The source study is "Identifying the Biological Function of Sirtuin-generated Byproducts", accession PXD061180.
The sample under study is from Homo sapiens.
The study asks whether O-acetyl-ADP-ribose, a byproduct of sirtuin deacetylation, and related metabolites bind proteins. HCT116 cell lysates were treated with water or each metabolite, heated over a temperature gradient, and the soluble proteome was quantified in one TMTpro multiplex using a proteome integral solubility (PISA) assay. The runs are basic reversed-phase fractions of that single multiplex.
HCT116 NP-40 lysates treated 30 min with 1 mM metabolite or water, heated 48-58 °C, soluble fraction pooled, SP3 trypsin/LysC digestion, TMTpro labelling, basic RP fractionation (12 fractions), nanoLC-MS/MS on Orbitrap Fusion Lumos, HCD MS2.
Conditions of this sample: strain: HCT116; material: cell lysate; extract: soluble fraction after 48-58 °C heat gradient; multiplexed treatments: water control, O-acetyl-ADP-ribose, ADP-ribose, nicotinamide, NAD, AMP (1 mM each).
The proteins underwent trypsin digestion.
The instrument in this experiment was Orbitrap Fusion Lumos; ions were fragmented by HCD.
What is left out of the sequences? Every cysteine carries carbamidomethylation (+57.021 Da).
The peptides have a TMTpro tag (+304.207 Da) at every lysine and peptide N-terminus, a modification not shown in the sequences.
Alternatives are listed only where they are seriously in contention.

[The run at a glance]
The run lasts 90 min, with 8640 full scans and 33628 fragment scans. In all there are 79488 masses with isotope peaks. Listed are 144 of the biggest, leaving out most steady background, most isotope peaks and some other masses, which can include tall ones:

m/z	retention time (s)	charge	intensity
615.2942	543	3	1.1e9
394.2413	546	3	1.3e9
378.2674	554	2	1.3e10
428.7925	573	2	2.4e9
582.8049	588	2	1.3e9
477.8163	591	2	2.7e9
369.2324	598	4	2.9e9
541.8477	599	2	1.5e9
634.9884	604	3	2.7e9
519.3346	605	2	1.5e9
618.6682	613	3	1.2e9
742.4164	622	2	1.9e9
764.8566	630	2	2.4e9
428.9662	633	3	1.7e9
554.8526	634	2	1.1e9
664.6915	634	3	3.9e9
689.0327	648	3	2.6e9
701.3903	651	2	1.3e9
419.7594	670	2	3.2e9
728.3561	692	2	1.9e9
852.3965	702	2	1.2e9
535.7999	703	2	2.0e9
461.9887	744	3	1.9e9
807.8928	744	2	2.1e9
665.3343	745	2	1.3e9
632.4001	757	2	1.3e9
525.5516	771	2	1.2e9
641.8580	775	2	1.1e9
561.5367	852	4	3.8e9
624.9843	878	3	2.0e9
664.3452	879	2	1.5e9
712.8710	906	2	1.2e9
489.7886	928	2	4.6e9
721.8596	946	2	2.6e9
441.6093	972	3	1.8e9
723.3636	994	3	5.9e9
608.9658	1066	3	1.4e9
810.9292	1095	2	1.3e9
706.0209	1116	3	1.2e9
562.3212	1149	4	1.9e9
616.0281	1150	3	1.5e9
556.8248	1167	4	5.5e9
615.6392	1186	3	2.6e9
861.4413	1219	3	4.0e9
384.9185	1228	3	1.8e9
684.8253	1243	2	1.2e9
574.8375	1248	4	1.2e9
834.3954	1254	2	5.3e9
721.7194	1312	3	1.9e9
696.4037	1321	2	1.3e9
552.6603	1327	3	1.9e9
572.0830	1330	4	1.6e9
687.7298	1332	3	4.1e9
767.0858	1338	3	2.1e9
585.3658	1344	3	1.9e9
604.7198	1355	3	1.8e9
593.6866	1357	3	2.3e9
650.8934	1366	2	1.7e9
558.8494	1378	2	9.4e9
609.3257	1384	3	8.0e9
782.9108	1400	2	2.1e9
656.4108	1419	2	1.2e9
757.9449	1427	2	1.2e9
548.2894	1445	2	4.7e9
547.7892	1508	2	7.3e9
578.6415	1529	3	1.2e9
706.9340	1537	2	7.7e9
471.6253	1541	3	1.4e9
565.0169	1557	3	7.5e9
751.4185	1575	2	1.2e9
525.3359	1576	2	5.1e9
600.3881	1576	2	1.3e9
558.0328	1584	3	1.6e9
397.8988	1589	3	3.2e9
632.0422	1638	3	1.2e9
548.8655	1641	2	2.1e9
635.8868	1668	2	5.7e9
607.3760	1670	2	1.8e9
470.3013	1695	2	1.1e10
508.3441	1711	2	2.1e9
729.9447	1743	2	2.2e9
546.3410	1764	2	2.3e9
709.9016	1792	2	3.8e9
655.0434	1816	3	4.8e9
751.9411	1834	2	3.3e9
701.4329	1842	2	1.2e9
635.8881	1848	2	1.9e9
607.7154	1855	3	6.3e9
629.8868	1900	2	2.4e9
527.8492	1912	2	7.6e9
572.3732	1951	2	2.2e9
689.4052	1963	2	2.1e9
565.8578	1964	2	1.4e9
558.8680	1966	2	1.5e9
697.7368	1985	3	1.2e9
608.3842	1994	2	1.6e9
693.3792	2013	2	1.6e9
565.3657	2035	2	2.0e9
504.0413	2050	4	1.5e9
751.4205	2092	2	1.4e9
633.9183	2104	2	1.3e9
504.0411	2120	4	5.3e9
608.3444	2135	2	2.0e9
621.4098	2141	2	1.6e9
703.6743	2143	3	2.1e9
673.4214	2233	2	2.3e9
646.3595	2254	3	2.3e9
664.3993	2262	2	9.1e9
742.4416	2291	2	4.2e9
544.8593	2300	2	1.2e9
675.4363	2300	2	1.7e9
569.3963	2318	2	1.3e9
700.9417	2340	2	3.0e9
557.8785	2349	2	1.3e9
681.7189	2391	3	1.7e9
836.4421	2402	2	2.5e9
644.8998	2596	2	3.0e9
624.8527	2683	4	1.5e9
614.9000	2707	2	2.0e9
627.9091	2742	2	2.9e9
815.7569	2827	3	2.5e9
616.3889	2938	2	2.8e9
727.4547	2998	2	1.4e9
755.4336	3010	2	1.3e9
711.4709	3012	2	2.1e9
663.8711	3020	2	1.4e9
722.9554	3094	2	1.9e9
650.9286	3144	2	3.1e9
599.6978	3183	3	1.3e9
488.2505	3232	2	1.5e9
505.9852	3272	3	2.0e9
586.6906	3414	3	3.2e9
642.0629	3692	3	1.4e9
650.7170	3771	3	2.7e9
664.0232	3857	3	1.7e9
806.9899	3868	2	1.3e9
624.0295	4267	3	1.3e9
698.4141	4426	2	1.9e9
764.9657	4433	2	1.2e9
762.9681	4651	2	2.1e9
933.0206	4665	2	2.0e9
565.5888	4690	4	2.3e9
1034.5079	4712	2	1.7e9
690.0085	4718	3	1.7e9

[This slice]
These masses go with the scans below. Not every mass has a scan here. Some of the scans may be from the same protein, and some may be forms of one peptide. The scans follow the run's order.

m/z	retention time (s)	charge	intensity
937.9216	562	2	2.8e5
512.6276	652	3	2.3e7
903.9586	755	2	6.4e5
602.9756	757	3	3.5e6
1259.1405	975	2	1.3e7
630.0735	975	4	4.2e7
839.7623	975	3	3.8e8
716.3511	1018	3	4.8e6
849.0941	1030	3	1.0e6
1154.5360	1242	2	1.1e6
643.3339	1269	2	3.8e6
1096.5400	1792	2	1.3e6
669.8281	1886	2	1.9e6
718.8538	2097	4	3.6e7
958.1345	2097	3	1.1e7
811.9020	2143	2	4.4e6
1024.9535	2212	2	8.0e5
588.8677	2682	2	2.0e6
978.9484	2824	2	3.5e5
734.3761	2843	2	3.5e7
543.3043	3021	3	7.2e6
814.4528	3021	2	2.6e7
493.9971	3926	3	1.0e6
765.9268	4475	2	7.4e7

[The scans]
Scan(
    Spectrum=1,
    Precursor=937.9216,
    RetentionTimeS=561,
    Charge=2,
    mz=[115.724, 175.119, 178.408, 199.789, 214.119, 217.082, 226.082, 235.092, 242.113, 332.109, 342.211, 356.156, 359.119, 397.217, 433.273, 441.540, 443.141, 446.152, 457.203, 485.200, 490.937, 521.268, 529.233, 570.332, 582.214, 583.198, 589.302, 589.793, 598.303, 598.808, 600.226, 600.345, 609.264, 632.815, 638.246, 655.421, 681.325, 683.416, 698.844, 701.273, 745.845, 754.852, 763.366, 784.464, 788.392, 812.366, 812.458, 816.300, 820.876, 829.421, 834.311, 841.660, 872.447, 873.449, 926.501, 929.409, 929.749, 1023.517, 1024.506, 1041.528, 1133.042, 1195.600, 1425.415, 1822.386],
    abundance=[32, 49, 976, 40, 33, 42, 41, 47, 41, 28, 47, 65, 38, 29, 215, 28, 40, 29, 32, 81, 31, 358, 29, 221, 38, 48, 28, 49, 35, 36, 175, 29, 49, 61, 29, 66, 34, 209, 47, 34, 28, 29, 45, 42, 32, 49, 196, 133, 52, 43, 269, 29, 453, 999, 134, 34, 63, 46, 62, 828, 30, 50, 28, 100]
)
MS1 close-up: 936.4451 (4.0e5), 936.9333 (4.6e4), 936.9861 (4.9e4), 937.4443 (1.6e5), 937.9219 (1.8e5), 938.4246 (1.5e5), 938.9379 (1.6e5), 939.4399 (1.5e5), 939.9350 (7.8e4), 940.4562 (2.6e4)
Peptide call: QHLENDPGSNEDTD
Confidence: confident
Other contenders: none close
Fragment matches: 217.082 y2-H2O, 235.092 y2, 242.113 int(PGS), 332.109 y3-H2O, 356.156 int(PGSN), 359.119 int(END), 433.273 b1, 446.152 int(SNED), 485.200 int(PGSNE), 570.332 b2, 589.302 b8-H2O++, 589.793 b8-NH3++, 598.303 b8++, 598.808 b8++ isotope, 600.226 int(PGSNED), 632.815 b9-H2O++, 655.421 a3, 683.416 b3, 698.844 b10++, 754.852 b11-NH3++, 763.366 b11++, 784.464 a4, 812.366 b12-NH3++, 812.458 b4, 816.300 y8-H2O, 820.876 b12++, 834.311 y8, 926.501 b5, 929.409 prec-NH3++, 1023.517 b6-H2O, 1024.506 b6-NH3, 1041.528 b6, 1195.600 b8

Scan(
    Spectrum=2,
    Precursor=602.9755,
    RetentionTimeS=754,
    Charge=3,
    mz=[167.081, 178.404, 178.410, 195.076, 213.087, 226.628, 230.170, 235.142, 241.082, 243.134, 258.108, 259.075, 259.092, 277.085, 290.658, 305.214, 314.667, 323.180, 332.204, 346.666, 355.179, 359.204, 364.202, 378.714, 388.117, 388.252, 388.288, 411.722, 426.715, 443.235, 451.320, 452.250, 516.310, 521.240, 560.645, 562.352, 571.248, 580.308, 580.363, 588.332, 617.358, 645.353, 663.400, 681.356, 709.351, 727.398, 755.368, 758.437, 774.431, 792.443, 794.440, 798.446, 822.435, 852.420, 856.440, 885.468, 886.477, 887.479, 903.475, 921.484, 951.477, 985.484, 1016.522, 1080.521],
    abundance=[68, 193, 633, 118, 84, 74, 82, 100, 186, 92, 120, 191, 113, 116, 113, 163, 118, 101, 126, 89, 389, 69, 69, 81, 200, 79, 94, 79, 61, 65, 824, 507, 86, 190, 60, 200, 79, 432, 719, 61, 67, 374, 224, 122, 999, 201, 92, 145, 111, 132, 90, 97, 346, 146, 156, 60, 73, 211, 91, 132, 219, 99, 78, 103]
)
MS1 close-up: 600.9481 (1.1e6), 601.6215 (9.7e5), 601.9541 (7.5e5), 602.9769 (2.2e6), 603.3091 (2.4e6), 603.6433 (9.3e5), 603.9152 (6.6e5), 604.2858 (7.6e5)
Peptide call: M[+15.9949]QEIEEM[+15.9949]EK
Confidence: confident
Other contenders: none close
Fragment matches: 241.082 int(EE-H2O), 243.134 int(EI), 258.108 int(QE), 259.075 int(EM[+15.9949]-H2O), 259.092 int(EE), 277.085 int(EM[+15.9949]), 305.214 cleaved tag, 332.204 y3-CH4SO++, 364.202 y3++, 451.320 y1, 452.250 b1, 516.310 b2-CH4SO, 562.352 y2-H2O, 580.308 b2, 580.363 y2, 645.353 b3-CH4SO, 663.400 y3-CH4SO, 681.356 a3, 709.351 b3, 727.398 y3, 758.437 b4-CH4SO, 792.443 y4-CH4SO, 794.440 a4, 822.435 b4, 856.440 y4, 887.479 b5-CH4SO, 921.484 y5-CH4SO, 951.477 b5, 985.484 y5, 1016.522 b6-CH4SO, 1080.521 b6

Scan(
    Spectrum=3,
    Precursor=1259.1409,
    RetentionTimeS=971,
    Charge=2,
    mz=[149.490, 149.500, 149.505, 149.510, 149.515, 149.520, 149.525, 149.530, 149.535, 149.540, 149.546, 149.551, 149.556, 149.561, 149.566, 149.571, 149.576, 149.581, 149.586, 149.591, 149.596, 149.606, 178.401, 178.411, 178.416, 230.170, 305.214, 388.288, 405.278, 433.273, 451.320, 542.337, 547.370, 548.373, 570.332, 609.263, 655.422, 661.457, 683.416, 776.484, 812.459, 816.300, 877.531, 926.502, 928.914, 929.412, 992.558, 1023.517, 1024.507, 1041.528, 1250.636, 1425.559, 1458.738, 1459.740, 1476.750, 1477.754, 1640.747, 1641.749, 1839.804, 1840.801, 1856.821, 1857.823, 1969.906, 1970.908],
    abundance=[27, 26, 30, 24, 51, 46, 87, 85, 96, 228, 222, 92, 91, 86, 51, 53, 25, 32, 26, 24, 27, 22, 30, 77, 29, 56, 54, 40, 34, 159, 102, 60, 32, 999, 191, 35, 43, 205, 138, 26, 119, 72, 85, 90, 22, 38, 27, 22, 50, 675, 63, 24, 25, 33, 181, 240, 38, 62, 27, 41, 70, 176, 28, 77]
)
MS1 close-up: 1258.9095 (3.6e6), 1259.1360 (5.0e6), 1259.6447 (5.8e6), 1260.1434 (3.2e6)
Against scan 1, this peptide measures about 642.44 Da heavier. Shared peaks include scan 1's b1, b2, b3, b4, b5 and b6. Moved by the same mass: that scan's y2 to 877.531 (y5 here), y8 to 1476.750 (y11 here).
Peptide call: QHLENDPGSNEDTDIPK
Confidence: confident
Other contenders: none close
Fragment matches: 305.214 cleaved tag, 405.278 a1, 433.273 b1, 451.320 y1, 542.337 a2, 548.373 y2, 570.332 b2, 655.422 a3, 661.457 y3, 683.416 b3, 776.484 y4, 812.459 b4, 877.531 y5, 926.502 b5, 928.914 b14++, 929.412 b14++ isotope, 992.558 y6, 1023.517 b6-H2O, 1024.507 b6-NH3, 1041.528 b6, 1250.636 prec-NH3++, 1458.738 y11-H2O, 1459.740 y11-H2O isotope, 1476.750 y11, 1477.754 y11 isotope, 1640.747 b12, 1641.749 b12 isotope, 1839.804 b14-NH3, 1840.801 b14-NH3 isotope, 1856.821 b14, 1969.906 b15

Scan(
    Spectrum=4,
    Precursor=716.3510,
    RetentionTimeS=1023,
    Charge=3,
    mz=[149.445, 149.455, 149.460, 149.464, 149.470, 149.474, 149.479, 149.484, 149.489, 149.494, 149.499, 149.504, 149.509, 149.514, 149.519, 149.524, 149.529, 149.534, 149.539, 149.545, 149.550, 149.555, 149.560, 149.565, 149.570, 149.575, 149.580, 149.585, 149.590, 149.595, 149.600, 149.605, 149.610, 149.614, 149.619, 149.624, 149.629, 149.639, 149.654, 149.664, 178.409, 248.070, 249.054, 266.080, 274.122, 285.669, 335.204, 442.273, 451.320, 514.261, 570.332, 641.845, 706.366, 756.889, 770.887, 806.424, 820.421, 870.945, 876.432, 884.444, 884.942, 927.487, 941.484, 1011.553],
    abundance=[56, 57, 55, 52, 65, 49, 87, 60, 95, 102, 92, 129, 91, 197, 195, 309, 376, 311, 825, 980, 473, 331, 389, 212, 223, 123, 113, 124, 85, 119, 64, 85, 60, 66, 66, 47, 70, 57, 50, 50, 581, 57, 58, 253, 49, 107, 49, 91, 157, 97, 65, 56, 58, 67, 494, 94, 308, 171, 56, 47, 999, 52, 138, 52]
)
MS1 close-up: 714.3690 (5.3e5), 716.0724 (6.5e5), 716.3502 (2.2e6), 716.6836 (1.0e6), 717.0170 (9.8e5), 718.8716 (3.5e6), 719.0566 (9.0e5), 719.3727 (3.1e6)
Peptide call: HQVLNDRDEEVELCS
Confidence: confident
Other contenders: none close
Fragment matches: 248.070 y2-H2O, 266.080 y2, 285.669 b2++, 335.204 b3++, 442.273 b1, 570.332 b2, 641.845 b8++, 706.366 b9++, 770.887 b10++, 820.421 b11++, 876.432 b12-NH3++, 884.942 b12++, 941.484 b13++, 1011.553 b6

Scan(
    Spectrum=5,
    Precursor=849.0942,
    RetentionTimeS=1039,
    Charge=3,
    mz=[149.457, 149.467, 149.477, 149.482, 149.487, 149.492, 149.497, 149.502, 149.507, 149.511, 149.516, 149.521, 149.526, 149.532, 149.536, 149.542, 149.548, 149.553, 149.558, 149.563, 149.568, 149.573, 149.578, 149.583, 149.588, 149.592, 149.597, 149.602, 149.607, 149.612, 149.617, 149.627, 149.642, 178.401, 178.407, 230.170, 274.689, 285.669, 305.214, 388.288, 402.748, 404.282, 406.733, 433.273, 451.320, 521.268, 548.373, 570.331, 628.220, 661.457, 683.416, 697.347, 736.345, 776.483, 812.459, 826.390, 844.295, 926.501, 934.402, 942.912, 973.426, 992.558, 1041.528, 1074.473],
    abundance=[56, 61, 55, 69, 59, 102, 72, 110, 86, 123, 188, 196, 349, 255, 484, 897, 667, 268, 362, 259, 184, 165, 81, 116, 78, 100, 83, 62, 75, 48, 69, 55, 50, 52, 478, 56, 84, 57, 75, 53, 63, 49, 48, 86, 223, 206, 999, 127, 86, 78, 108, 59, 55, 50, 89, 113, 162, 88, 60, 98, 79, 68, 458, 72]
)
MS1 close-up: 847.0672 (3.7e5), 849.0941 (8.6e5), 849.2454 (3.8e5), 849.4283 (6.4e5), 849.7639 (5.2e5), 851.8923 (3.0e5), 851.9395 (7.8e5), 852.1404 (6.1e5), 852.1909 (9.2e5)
Compared with scan 3, the neutral mass is about 27.99 Da heavier. Shared peaks include that scan's b4, b5, b6, y1, y2, y3, y4 and y6. Shifted by that mass, divided by the ion's charge: that scan's b14++ to 942.912.
Peptide call: QHLENDPGS[+27.9949]NEDTDIPK
Confidence: leaning
Other contenders: none close
Fragment matches: 274.689 y2++, 285.669 b2++, 305.214 cleaved tag, 406.733 b4++, 433.273 b1, 451.320 y1, 521.268 b6++, 548.373 y2, 570.331 b2, 628.220 int(PGS[+27.9949]NED), 661.457 y3, 683.416 b3, 776.483 y4, 812.459 b4, 926.501 b5, 934.402 b14-NH3++, 942.912 b14++, 992.558 y6, 1041.528 b6

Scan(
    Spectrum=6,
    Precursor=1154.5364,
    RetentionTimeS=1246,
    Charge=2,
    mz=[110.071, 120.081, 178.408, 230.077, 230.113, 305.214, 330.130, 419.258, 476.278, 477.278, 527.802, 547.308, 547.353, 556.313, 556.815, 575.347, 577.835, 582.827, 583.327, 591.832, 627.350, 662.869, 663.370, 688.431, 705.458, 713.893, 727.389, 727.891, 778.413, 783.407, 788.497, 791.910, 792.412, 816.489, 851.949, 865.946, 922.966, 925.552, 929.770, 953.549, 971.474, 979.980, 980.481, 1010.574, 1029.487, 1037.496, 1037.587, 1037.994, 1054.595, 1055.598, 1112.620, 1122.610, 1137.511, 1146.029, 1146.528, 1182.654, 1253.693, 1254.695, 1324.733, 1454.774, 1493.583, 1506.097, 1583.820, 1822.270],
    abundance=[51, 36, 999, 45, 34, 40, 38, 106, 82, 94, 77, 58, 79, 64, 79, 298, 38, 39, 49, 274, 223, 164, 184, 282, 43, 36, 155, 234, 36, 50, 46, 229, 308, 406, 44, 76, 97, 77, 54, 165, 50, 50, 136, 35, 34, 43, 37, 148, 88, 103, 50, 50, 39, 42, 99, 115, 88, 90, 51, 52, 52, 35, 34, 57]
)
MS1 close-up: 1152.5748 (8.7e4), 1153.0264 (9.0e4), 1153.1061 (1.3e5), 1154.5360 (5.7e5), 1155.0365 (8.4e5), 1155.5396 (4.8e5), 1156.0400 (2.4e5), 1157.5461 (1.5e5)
Peptide call: NGVIQHTGAAAEEFNDDTD
Confidence: confident
Other contenders: none close
Fragment matches: 110.071 immonium H, 120.081 immonium F, 230.077 int(ND), 230.113 int(TGA), 305.214 cleaved tag, 330.130 int(AEE), 419.258 b1, 476.278 b2, 547.353 a3, 575.347 b3, 582.827 b9-H2O++, 583.327 b9-H2O++ isotope, 591.832 b9++, 627.350 b10++, 662.869 b11++, 663.370 b11++ isotope, 688.431 b4, 727.389 b12++, 727.891 b12++ isotope, 788.497 a5, 791.910 b13++, 792.412 b13++ isotope, 816.489 b5, 925.552 a6, 953.549 b6, 971.474 b16-NH3++, 979.980 b16++, 1037.496 b17++, 1054.595 b7, 1055.598 b7 isotope, 1146.029 prec-NH3++, 1146.528 prec-NH3++ isotope, 1182.654 b9, 1253.693 b10, 1254.695 b10 isotope, 1324.733 b11

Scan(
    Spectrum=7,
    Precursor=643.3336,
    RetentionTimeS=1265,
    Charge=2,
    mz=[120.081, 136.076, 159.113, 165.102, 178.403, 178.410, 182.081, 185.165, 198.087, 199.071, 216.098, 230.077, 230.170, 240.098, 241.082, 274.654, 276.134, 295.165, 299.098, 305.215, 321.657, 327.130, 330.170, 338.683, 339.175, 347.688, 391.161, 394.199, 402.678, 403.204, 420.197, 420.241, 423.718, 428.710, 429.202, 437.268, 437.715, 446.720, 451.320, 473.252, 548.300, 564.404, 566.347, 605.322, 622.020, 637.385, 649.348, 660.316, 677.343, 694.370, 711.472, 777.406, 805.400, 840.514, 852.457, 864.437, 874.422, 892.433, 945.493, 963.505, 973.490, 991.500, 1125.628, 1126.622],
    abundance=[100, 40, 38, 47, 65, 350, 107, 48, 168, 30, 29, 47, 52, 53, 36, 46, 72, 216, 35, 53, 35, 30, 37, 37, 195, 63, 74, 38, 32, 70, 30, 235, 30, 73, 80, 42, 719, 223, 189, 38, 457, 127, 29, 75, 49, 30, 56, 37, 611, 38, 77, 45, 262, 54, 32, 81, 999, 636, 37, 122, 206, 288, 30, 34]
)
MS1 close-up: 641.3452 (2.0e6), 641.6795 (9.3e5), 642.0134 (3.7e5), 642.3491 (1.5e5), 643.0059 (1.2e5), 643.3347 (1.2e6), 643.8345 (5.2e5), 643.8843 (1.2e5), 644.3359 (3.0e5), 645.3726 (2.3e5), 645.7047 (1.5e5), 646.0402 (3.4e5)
Peptide call: DQEQSVIY
Confidence: confident
Other contenders: none close
Fragment matches: 136.076 immonium Y, 182.081 y1, 198.087 int(QS-H2O), 216.098 int(QS), 295.165 y2, 305.215 cleaved tag, 420.241 b1, 548.300 b2, 649.348 a3, 660.316 b3-NH3, 677.343 b3, 777.406 a4, 805.400 b4, 864.437 a5, 874.422 b5-H2O, 892.433 b5, 963.505 a6, 973.490 b6-H2O, 991.500 b6

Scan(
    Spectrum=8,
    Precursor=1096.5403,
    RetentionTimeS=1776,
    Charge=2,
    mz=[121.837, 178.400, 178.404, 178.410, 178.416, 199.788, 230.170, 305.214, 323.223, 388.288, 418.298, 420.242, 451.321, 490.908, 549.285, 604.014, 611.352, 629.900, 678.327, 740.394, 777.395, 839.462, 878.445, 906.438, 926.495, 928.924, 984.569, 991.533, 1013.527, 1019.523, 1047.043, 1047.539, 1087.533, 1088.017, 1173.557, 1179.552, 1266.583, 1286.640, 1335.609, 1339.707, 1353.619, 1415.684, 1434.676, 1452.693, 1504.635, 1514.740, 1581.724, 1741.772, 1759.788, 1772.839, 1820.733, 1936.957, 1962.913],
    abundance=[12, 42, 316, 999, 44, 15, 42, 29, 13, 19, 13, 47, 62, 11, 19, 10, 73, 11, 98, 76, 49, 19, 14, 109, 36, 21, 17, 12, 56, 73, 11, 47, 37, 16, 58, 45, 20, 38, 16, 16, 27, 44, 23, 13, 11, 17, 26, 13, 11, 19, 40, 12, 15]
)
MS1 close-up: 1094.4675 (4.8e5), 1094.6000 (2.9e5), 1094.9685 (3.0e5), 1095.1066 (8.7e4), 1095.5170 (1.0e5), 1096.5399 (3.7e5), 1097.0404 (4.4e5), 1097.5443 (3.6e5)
Peptide call: DEEVELCSSVECK
Confidence: confident
Other contenders: none close
Fragment matches: 305.214 cleaved tag, 420.242 b1, 451.321 y1, 549.285 b2, 611.352 y2, 678.327 b3, 740.394 y3, 777.395 b4, 839.462 y4, 878.445 a5, 906.438 b5, 926.495 y5, 991.533 a6, 1013.527 y6, 1019.523 b6, 1087.533 prec-H2O++, 1088.017 prec-NH3++, 1173.557 y7, 1179.552 b7, 1266.583 b8, 1286.640 y8, 1335.609 b9-H2O, 1353.619 b9, 1415.684 y9, 1434.676 b10-H2O, 1452.693 b10, 1514.740 y10, 1581.724 b11, 1741.772 b12, 1772.839 y12

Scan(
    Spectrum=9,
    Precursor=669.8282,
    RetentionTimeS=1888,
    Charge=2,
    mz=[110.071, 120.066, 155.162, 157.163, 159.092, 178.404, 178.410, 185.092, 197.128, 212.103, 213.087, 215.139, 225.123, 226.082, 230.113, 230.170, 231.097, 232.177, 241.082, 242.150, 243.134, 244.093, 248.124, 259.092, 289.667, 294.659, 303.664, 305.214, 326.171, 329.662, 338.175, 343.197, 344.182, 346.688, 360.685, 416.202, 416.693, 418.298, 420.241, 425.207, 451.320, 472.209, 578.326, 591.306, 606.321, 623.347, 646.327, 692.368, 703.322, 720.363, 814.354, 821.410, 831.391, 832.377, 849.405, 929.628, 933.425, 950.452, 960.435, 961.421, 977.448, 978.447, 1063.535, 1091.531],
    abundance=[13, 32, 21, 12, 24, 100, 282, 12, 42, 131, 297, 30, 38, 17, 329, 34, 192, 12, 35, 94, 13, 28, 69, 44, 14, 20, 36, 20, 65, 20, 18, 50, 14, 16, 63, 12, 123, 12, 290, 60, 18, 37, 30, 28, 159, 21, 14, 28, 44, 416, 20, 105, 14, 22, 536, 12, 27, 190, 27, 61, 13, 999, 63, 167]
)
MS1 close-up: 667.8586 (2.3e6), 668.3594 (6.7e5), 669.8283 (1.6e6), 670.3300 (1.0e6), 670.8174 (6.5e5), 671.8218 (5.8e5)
Peptide call: DWNEELQT
Confidence: confident
Other contenders: none close
Fragment matches: 120.066 y1, 159.092 immonium W, 215.139 int(EL-CO), 225.123 int(EL-H2O), 226.082 int(NE-H2O), 230.113 y2-H2O, 231.097 y2-NH3, 241.082 int(EE-H2O), 242.150 int(LQ), 243.134 int(EL), 244.093 int(NE), 248.124 y2, 259.092 int(EE), 305.214 cleaved tag, 343.197 y3-H2O, 344.182 y3-NH3, 420.241 b1, 578.326 a2, 606.321 b2, 692.368 a3, 720.363 b3, 821.410 a4, 831.391 b4-H2O, 832.377 b4-NH3, 849.405 b4, 950.452 a5, 960.435 b5-H2O, 961.421 b5-NH3, 978.447 b5, 1063.535 a6, 1091.531 b6

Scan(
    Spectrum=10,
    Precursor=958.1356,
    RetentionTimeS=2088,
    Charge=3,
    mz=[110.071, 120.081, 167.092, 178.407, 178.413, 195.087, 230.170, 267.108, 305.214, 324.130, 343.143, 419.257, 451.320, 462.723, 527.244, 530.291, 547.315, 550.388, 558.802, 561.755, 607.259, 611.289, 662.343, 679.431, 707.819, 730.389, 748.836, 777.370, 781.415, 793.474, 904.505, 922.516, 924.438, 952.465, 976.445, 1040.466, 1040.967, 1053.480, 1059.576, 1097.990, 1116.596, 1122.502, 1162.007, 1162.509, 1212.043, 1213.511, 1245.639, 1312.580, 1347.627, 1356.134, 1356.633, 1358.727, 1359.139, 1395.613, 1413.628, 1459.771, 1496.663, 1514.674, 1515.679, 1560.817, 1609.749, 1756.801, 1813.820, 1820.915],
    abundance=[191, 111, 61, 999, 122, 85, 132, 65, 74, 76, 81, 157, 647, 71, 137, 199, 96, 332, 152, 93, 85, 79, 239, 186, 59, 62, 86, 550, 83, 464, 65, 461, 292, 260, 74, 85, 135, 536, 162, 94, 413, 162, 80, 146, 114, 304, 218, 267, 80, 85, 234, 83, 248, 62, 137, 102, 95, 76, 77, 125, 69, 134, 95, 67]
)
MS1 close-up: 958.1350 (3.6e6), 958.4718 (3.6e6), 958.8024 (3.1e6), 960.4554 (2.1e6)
Peptide call: NQDDFECVTTLEGHENEVK
Confidence: confident
Other contenders: none close
Fragment matches: 110.071 immonium H, 120.081 immonium F, 167.092 int(GH-CO), 195.087 int(GH), 267.108 int(HE), 305.214 cleaved tag, 324.130 int(EGH), 419.257 b1, 451.320 y1, 530.291 y6++, 547.315 b2, 550.388 y2, 558.802 y7++, 662.343 b3, 679.431 y3, 730.389 y10++, 777.370 b4, 793.474 y4, 904.505 y5-H2O, 922.516 y5, 924.438 b5, 952.465 prec-NH3+++, 1040.466 b15++, 1040.967 b15++ isotope, 1053.480 b6, 1059.576 y6, 1116.596 y7, 1162.007 b17++, 1162.509 b17++ isotope, 1213.511 b7, 1245.639 y8, 1312.580 b8, 1358.727 y9, 1395.613 b9-H2O, 1413.628 b9, 1459.771 y10, 1496.663 b10-H2O, 1514.674 b10, 1515.679 b10 isotope, 1560.817 y11, 1609.749 b11-H2O, 1756.801 b12, 1813.820 b13

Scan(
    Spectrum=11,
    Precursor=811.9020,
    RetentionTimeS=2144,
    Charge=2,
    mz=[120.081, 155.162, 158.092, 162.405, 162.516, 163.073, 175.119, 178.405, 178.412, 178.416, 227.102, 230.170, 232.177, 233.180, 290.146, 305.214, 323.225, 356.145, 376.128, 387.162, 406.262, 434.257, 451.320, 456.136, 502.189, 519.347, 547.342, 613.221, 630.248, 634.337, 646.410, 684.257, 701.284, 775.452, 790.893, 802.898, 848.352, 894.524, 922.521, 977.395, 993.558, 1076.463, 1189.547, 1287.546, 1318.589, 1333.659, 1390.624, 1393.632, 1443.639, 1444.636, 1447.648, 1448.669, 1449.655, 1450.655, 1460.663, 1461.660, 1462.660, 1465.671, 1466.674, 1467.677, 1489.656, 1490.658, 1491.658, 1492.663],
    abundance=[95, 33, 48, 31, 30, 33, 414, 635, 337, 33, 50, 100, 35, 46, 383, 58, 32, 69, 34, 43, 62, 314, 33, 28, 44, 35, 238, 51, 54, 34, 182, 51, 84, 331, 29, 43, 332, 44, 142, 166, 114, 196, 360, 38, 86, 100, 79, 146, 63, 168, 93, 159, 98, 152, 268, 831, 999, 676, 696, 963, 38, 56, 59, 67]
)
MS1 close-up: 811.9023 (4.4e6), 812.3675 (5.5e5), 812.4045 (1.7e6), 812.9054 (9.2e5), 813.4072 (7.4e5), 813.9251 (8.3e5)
Peptide call: ELVEFAQDD[-18.0106]DR
Confidence: leaning
Other contenders: ELVEFAQD[-18.0106]DDR (doubtful)
Localization is not certain.
Fragment matches for the first candidate: 120.081 immonium F, 158.092 y1-NH3, 175.119 y1, 290.146 y2, 305.214 cleaved tag, 387.162 y3, 406.262 a1, 434.257 b1, 456.136 int(QDD[-18.0106]D), 502.189 y4, 519.347 a2, 547.342 b2, 613.221 y5-NH3, 630.248 y5, 646.410 b3, 684.257 y6-NH3, 701.284 y6, 775.452 b4, 802.898 prec-H2O++, 848.352 y7, 894.524 a5, 922.521 b5, 977.395 y8, 993.558 b6, 1076.463 y9, 1189.547 y10, 1333.659 b9

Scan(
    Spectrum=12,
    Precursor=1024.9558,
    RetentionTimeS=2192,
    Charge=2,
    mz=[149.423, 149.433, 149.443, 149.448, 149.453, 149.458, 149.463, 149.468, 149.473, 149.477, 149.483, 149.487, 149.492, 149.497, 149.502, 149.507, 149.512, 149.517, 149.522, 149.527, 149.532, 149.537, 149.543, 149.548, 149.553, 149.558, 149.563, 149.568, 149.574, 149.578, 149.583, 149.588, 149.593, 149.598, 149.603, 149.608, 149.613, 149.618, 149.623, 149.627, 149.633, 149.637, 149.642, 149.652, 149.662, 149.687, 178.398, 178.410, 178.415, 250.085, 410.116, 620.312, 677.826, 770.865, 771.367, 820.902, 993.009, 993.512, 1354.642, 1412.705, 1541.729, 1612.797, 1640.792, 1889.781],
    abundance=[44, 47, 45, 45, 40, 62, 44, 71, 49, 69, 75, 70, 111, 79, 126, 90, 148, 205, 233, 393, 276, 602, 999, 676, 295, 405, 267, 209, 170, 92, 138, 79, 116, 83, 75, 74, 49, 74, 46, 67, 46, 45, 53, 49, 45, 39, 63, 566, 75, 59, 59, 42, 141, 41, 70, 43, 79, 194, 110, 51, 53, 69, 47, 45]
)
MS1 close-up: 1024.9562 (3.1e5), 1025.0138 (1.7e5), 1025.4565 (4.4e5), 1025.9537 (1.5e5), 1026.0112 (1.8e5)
Peptide call: LYREEEDDWVCCA
Confidence: tentative
Other contenders: none close
Fragment matches: 250.085 y2, 410.116 y3, 620.312 b7++, 677.826 b8++, 770.865 b9++, 771.367 b9++ isotope, 1354.642 b8

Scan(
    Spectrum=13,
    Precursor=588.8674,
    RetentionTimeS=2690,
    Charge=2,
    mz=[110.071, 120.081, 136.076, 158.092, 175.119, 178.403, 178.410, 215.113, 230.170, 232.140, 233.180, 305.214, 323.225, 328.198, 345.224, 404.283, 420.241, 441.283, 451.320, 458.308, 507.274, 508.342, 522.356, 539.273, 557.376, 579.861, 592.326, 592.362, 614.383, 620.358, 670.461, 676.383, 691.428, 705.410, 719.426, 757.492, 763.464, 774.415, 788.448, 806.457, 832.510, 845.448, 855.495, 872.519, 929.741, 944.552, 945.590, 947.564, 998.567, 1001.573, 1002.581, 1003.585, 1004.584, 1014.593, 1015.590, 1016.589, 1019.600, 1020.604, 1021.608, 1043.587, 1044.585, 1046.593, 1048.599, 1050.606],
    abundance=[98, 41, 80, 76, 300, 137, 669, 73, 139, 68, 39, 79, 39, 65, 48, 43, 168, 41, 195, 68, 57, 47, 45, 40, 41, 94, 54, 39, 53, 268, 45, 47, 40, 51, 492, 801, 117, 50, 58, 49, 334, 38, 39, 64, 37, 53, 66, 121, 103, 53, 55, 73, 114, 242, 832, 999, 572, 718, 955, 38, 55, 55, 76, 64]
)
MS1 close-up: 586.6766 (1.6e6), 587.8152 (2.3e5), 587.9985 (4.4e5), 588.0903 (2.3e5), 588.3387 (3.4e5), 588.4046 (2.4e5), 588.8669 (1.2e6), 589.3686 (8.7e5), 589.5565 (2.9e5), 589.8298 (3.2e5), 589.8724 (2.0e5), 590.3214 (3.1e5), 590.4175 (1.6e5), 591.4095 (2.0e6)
Peptide call: DSLVLLGR
Confidence: confident
Other contenders: none close
Fragment matches: 158.092 y1-NH3, 175.119 y1, 215.113 y2-NH3, 232.140 y2, 305.214 cleaved tag, 328.198 y3-NH3, 345.224 y3, 420.241 b1, 441.283 y4-NH3, 458.308 y4, 507.274 b2, 557.376 y5, 579.861 prec-H2O++, 592.362 a3, 620.358 b3, 670.461 y6, 691.428 a4, 719.426 b4, 757.492 y7, 832.510 b5, 945.590 b6

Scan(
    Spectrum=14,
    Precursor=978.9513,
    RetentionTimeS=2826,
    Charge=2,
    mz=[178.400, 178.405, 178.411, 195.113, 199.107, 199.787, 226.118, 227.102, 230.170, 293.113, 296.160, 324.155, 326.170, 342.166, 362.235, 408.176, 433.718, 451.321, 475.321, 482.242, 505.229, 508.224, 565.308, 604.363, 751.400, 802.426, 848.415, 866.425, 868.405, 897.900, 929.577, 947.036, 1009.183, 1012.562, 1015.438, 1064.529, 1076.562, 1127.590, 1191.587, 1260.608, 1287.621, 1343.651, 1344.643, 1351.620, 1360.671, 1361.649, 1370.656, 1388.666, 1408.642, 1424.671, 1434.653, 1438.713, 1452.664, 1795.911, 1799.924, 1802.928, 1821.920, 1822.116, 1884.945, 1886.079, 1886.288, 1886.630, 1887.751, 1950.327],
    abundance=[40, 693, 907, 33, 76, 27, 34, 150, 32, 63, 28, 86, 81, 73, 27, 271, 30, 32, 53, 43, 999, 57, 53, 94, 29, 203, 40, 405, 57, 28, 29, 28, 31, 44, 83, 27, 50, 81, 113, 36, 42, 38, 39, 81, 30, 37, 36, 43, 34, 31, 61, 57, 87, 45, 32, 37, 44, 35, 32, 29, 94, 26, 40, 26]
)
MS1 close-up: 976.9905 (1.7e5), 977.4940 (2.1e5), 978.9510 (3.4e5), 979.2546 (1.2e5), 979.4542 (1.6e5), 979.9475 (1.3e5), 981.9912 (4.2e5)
Peptide call: GLEM[+15.9949]DPIDCTPPEY
Confidence: confident
Other contenders: none close
Fragment matches: 293.113 y2-H2O, 296.160 int(TPP), 324.155 int(PPE), 326.170 int(DPI), 362.235 b1, 408.176 y3, 475.321 b2, 505.229 y4, 604.363 b3, 751.400 b4, 802.426 b5-CH4SO, 848.415 b5-H2O, 866.425 b5, 1012.562 b7-CH4SO, 1076.562 b7, 1127.590 b8-CH4SO, 1191.587 b8, 1287.621 b9-CH4SO, 1351.620 b9, 1388.666 b10-CH4SO, 1424.671 a10, 1434.653 b10-H2O, 1452.664 b10

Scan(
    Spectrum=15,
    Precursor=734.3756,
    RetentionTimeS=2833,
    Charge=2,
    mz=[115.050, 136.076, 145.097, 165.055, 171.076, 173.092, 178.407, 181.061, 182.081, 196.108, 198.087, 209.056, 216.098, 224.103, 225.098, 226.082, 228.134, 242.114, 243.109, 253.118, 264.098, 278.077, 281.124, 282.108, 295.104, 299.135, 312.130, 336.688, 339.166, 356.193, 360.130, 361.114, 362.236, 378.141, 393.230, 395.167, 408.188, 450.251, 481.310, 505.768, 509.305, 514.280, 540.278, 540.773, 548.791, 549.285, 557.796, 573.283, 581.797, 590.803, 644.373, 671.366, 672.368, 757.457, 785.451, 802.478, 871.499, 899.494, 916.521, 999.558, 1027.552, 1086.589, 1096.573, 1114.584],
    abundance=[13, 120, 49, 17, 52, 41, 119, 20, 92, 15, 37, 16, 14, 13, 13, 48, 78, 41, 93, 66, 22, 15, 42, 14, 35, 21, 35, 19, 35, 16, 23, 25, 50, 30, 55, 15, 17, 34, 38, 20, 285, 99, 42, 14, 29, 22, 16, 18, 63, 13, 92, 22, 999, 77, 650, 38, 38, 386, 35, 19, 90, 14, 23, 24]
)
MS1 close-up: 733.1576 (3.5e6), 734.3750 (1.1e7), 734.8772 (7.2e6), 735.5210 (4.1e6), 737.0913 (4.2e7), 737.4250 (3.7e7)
Peptide call: GFYLNQSTAY
Confidence: confident
Other contenders: none close
Fragment matches: 136.076 immonium Y, 145.097 int(TA-CO), 173.092 int(TA), 182.081 y1, 198.087 int(QS-H2O), 216.098 int(QS), 228.134 int(LN), 243.109 int(NQ), 253.118 y2, 356.193 int(LNQ), 362.236 b1, 481.310 a2, 509.305 b2, 644.373 a3, 672.368 b3, 757.457 a4, 785.451 b4, 871.499 a5, 899.494 b5, 999.558 a6, 1027.552 b6, 1086.589 a7, 1096.573 b7-H2O, 1114.584 b7

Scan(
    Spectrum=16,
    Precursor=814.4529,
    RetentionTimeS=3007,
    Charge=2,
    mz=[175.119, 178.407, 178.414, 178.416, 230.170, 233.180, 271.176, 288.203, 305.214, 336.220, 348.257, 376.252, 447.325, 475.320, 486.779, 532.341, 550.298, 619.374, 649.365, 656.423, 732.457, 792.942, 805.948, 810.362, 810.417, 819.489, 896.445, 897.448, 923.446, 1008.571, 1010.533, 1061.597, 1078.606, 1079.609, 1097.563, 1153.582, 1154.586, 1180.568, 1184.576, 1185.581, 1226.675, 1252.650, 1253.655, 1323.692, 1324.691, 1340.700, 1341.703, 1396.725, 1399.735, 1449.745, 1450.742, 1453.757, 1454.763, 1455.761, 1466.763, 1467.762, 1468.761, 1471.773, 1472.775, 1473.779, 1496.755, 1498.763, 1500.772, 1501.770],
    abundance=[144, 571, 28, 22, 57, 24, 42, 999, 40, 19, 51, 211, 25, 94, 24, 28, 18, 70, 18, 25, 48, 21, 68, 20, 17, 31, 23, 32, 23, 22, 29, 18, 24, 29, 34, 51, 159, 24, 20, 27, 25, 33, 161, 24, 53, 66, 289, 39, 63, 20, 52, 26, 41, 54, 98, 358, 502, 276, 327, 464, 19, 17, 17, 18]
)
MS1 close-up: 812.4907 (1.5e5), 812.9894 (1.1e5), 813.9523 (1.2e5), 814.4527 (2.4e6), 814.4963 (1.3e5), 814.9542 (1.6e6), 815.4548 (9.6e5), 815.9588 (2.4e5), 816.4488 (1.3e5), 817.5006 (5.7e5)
Peptide call: AVGSISSTAFDIR
Confidence: confident
Other contenders: none close
Fragment matches: 175.119 y1, 271.176 y2-NH3, 288.203 y2, 305.214 cleaved tag, 348.257 a1, 376.252 b1, 447.325 a2, 475.320 b2, 532.341 b3, 550.298 y4, 619.374 b4, 732.457 b5, 819.489 b6, 896.445 y8, 1078.606 b9, 1079.609 b9 isotope, 1153.582 y11, 1252.650 y12, 1340.700 b11

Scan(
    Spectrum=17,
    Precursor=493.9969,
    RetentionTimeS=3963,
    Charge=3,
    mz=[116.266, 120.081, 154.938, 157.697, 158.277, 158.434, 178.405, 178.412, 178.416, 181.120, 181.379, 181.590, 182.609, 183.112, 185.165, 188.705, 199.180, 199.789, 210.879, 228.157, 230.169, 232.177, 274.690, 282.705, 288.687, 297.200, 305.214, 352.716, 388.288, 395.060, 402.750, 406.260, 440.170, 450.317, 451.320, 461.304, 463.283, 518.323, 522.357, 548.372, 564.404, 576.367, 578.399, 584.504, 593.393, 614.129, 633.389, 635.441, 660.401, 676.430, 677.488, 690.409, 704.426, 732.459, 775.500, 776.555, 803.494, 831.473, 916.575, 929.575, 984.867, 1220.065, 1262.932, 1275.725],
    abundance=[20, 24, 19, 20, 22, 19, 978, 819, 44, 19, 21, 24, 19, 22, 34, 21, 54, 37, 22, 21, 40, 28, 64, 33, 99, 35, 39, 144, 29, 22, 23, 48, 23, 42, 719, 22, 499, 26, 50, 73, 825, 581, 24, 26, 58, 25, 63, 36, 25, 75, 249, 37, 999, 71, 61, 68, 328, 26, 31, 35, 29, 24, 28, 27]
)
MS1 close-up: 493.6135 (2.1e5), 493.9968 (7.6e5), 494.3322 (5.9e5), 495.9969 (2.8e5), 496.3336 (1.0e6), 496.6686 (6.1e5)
Peptide call: TGIQVLLK
Confidence: confident
Other contenders: none close
Fragment matches: 282.705 y2++, 305.214 cleaved tag, 406.260 b1, 451.320 y1, 463.283 b2, 548.372 a3, 564.404 y2, 576.367 b3, 676.430 a4, 677.488 y3, 704.426 b4, 775.500 a5, 776.555 y4, 803.494 b5, 916.575 b6

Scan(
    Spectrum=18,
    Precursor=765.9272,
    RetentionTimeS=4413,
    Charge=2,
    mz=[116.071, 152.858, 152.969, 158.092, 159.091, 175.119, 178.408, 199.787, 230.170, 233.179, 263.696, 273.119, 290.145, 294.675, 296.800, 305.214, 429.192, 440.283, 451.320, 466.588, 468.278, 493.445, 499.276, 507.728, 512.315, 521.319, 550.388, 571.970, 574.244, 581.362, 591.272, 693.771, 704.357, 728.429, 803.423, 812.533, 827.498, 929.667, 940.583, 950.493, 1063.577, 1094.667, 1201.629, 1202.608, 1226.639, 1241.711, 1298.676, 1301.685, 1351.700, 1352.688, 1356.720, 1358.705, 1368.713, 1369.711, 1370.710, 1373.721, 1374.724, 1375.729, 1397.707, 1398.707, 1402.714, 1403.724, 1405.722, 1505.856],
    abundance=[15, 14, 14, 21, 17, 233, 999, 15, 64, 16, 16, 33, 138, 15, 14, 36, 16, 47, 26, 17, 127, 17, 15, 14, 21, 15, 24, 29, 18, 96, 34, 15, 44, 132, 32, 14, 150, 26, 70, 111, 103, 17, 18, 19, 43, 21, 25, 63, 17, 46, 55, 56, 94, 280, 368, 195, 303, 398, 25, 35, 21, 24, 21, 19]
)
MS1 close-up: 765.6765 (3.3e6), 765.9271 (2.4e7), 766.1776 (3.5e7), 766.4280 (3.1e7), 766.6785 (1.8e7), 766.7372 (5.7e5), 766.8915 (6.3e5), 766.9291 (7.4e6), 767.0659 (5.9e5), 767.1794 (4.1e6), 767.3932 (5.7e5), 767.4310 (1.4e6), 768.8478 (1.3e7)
Peptide call: YLFVITAEDR
Confidence: confident
Other contenders: none close
Fragment matches: 158.092 y1-NH3, 175.119 y1, 273.119 y2-NH3, 290.145 y2, 305.214 cleaved tag, 440.283 a1, 468.278 b1, 574.244 y5-NH3, 581.362 b2, 591.272 y5, 704.357 y6, 728.429 b3, 803.423 y7, 827.498 b4, 940.583 b5, 950.493 y8, 1063.577 y9, 1241.711 b8

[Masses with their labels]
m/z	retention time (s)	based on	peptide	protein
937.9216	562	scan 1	QHLENDPGSNEDTD	TXNL1
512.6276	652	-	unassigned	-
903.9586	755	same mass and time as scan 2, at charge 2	M[+15.9949]QEIEEM[+15.9949]EK	SRPK1
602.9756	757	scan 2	M[+15.9949]QEIEEM[+15.9949]EK	SRPK1
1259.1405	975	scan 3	QHLENDPGSNEDTDIPK	TXNL1
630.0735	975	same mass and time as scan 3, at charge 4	QHLENDPGSNEDTDIPK	TXNL1
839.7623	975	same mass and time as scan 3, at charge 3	QHLENDPGSNEDTDIPK	TXNL1
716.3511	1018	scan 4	HQVLNDRDEEVELCS	CLUH
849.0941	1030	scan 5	QHLENDPGS[+27.9949]NEDTDIPK (uncertain)	TXNL1, if the peptide is right
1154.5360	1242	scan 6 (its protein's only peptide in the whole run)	NGVIQHTGAAAEEFNDDTD	RNF139 (rests on one peptide)
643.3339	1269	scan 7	DQEQSVIY	CLUH
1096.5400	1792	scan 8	DEEVELCSSVECK	CLUH
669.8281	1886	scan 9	DWNEELQT	CLUH
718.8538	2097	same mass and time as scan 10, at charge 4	NQDDFECVTTLEGHENEVK	CIAO1
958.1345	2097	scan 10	NQDDFECVTTLEGHENEVK	CIAO1
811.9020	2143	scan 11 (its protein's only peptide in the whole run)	ELVEFAQDD[-18.0106]DR (site uncertain)	CLINT1 (rests on one peptide)
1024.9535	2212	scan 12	LYREEEDDWVCCA (uncertain)	CIAO1, if the peptide is right
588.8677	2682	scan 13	DSLVLLGR	CIAO1
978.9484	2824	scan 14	GLEM[+15.9949]DPIDCTPPEY	CLUH
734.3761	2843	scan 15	GFYLNQSTAY	CLUH
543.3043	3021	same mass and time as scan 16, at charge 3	AVGSISSTAFDIR	CLUH
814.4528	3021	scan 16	AVGSISSTAFDIR	CLUH
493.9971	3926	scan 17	TGIQVLLK	CLUH
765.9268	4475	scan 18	YLFVITAEDR	CLUH

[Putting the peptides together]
- Scans 1 and 3: 2 peptides of Thioredoxin-like protein 1 (TXNL1, O43396). These scans cover residues 105-121 of its 289 residues. Scan 5 may belong here too.
- Scans 4, 7, 8, 9, 14, 15, 16, 17 and 18: 9 peptides of Clustered mitochondria protein homolog (CLUH, O75153). These scans cover residues 176-189, 238-247, 257-266, 356-363, 495-502, 533-552, 704-716 and 937-944 of its 1309 residues.
- Scans 10 and 13: 2 peptides of Probable cytosolic iron-sulfur protein assembly protein CIAO1 (CIAO1, O76071). These scans cover residues 3-10 and 91-109 of its 339 residues. Scan 12 may belong here too.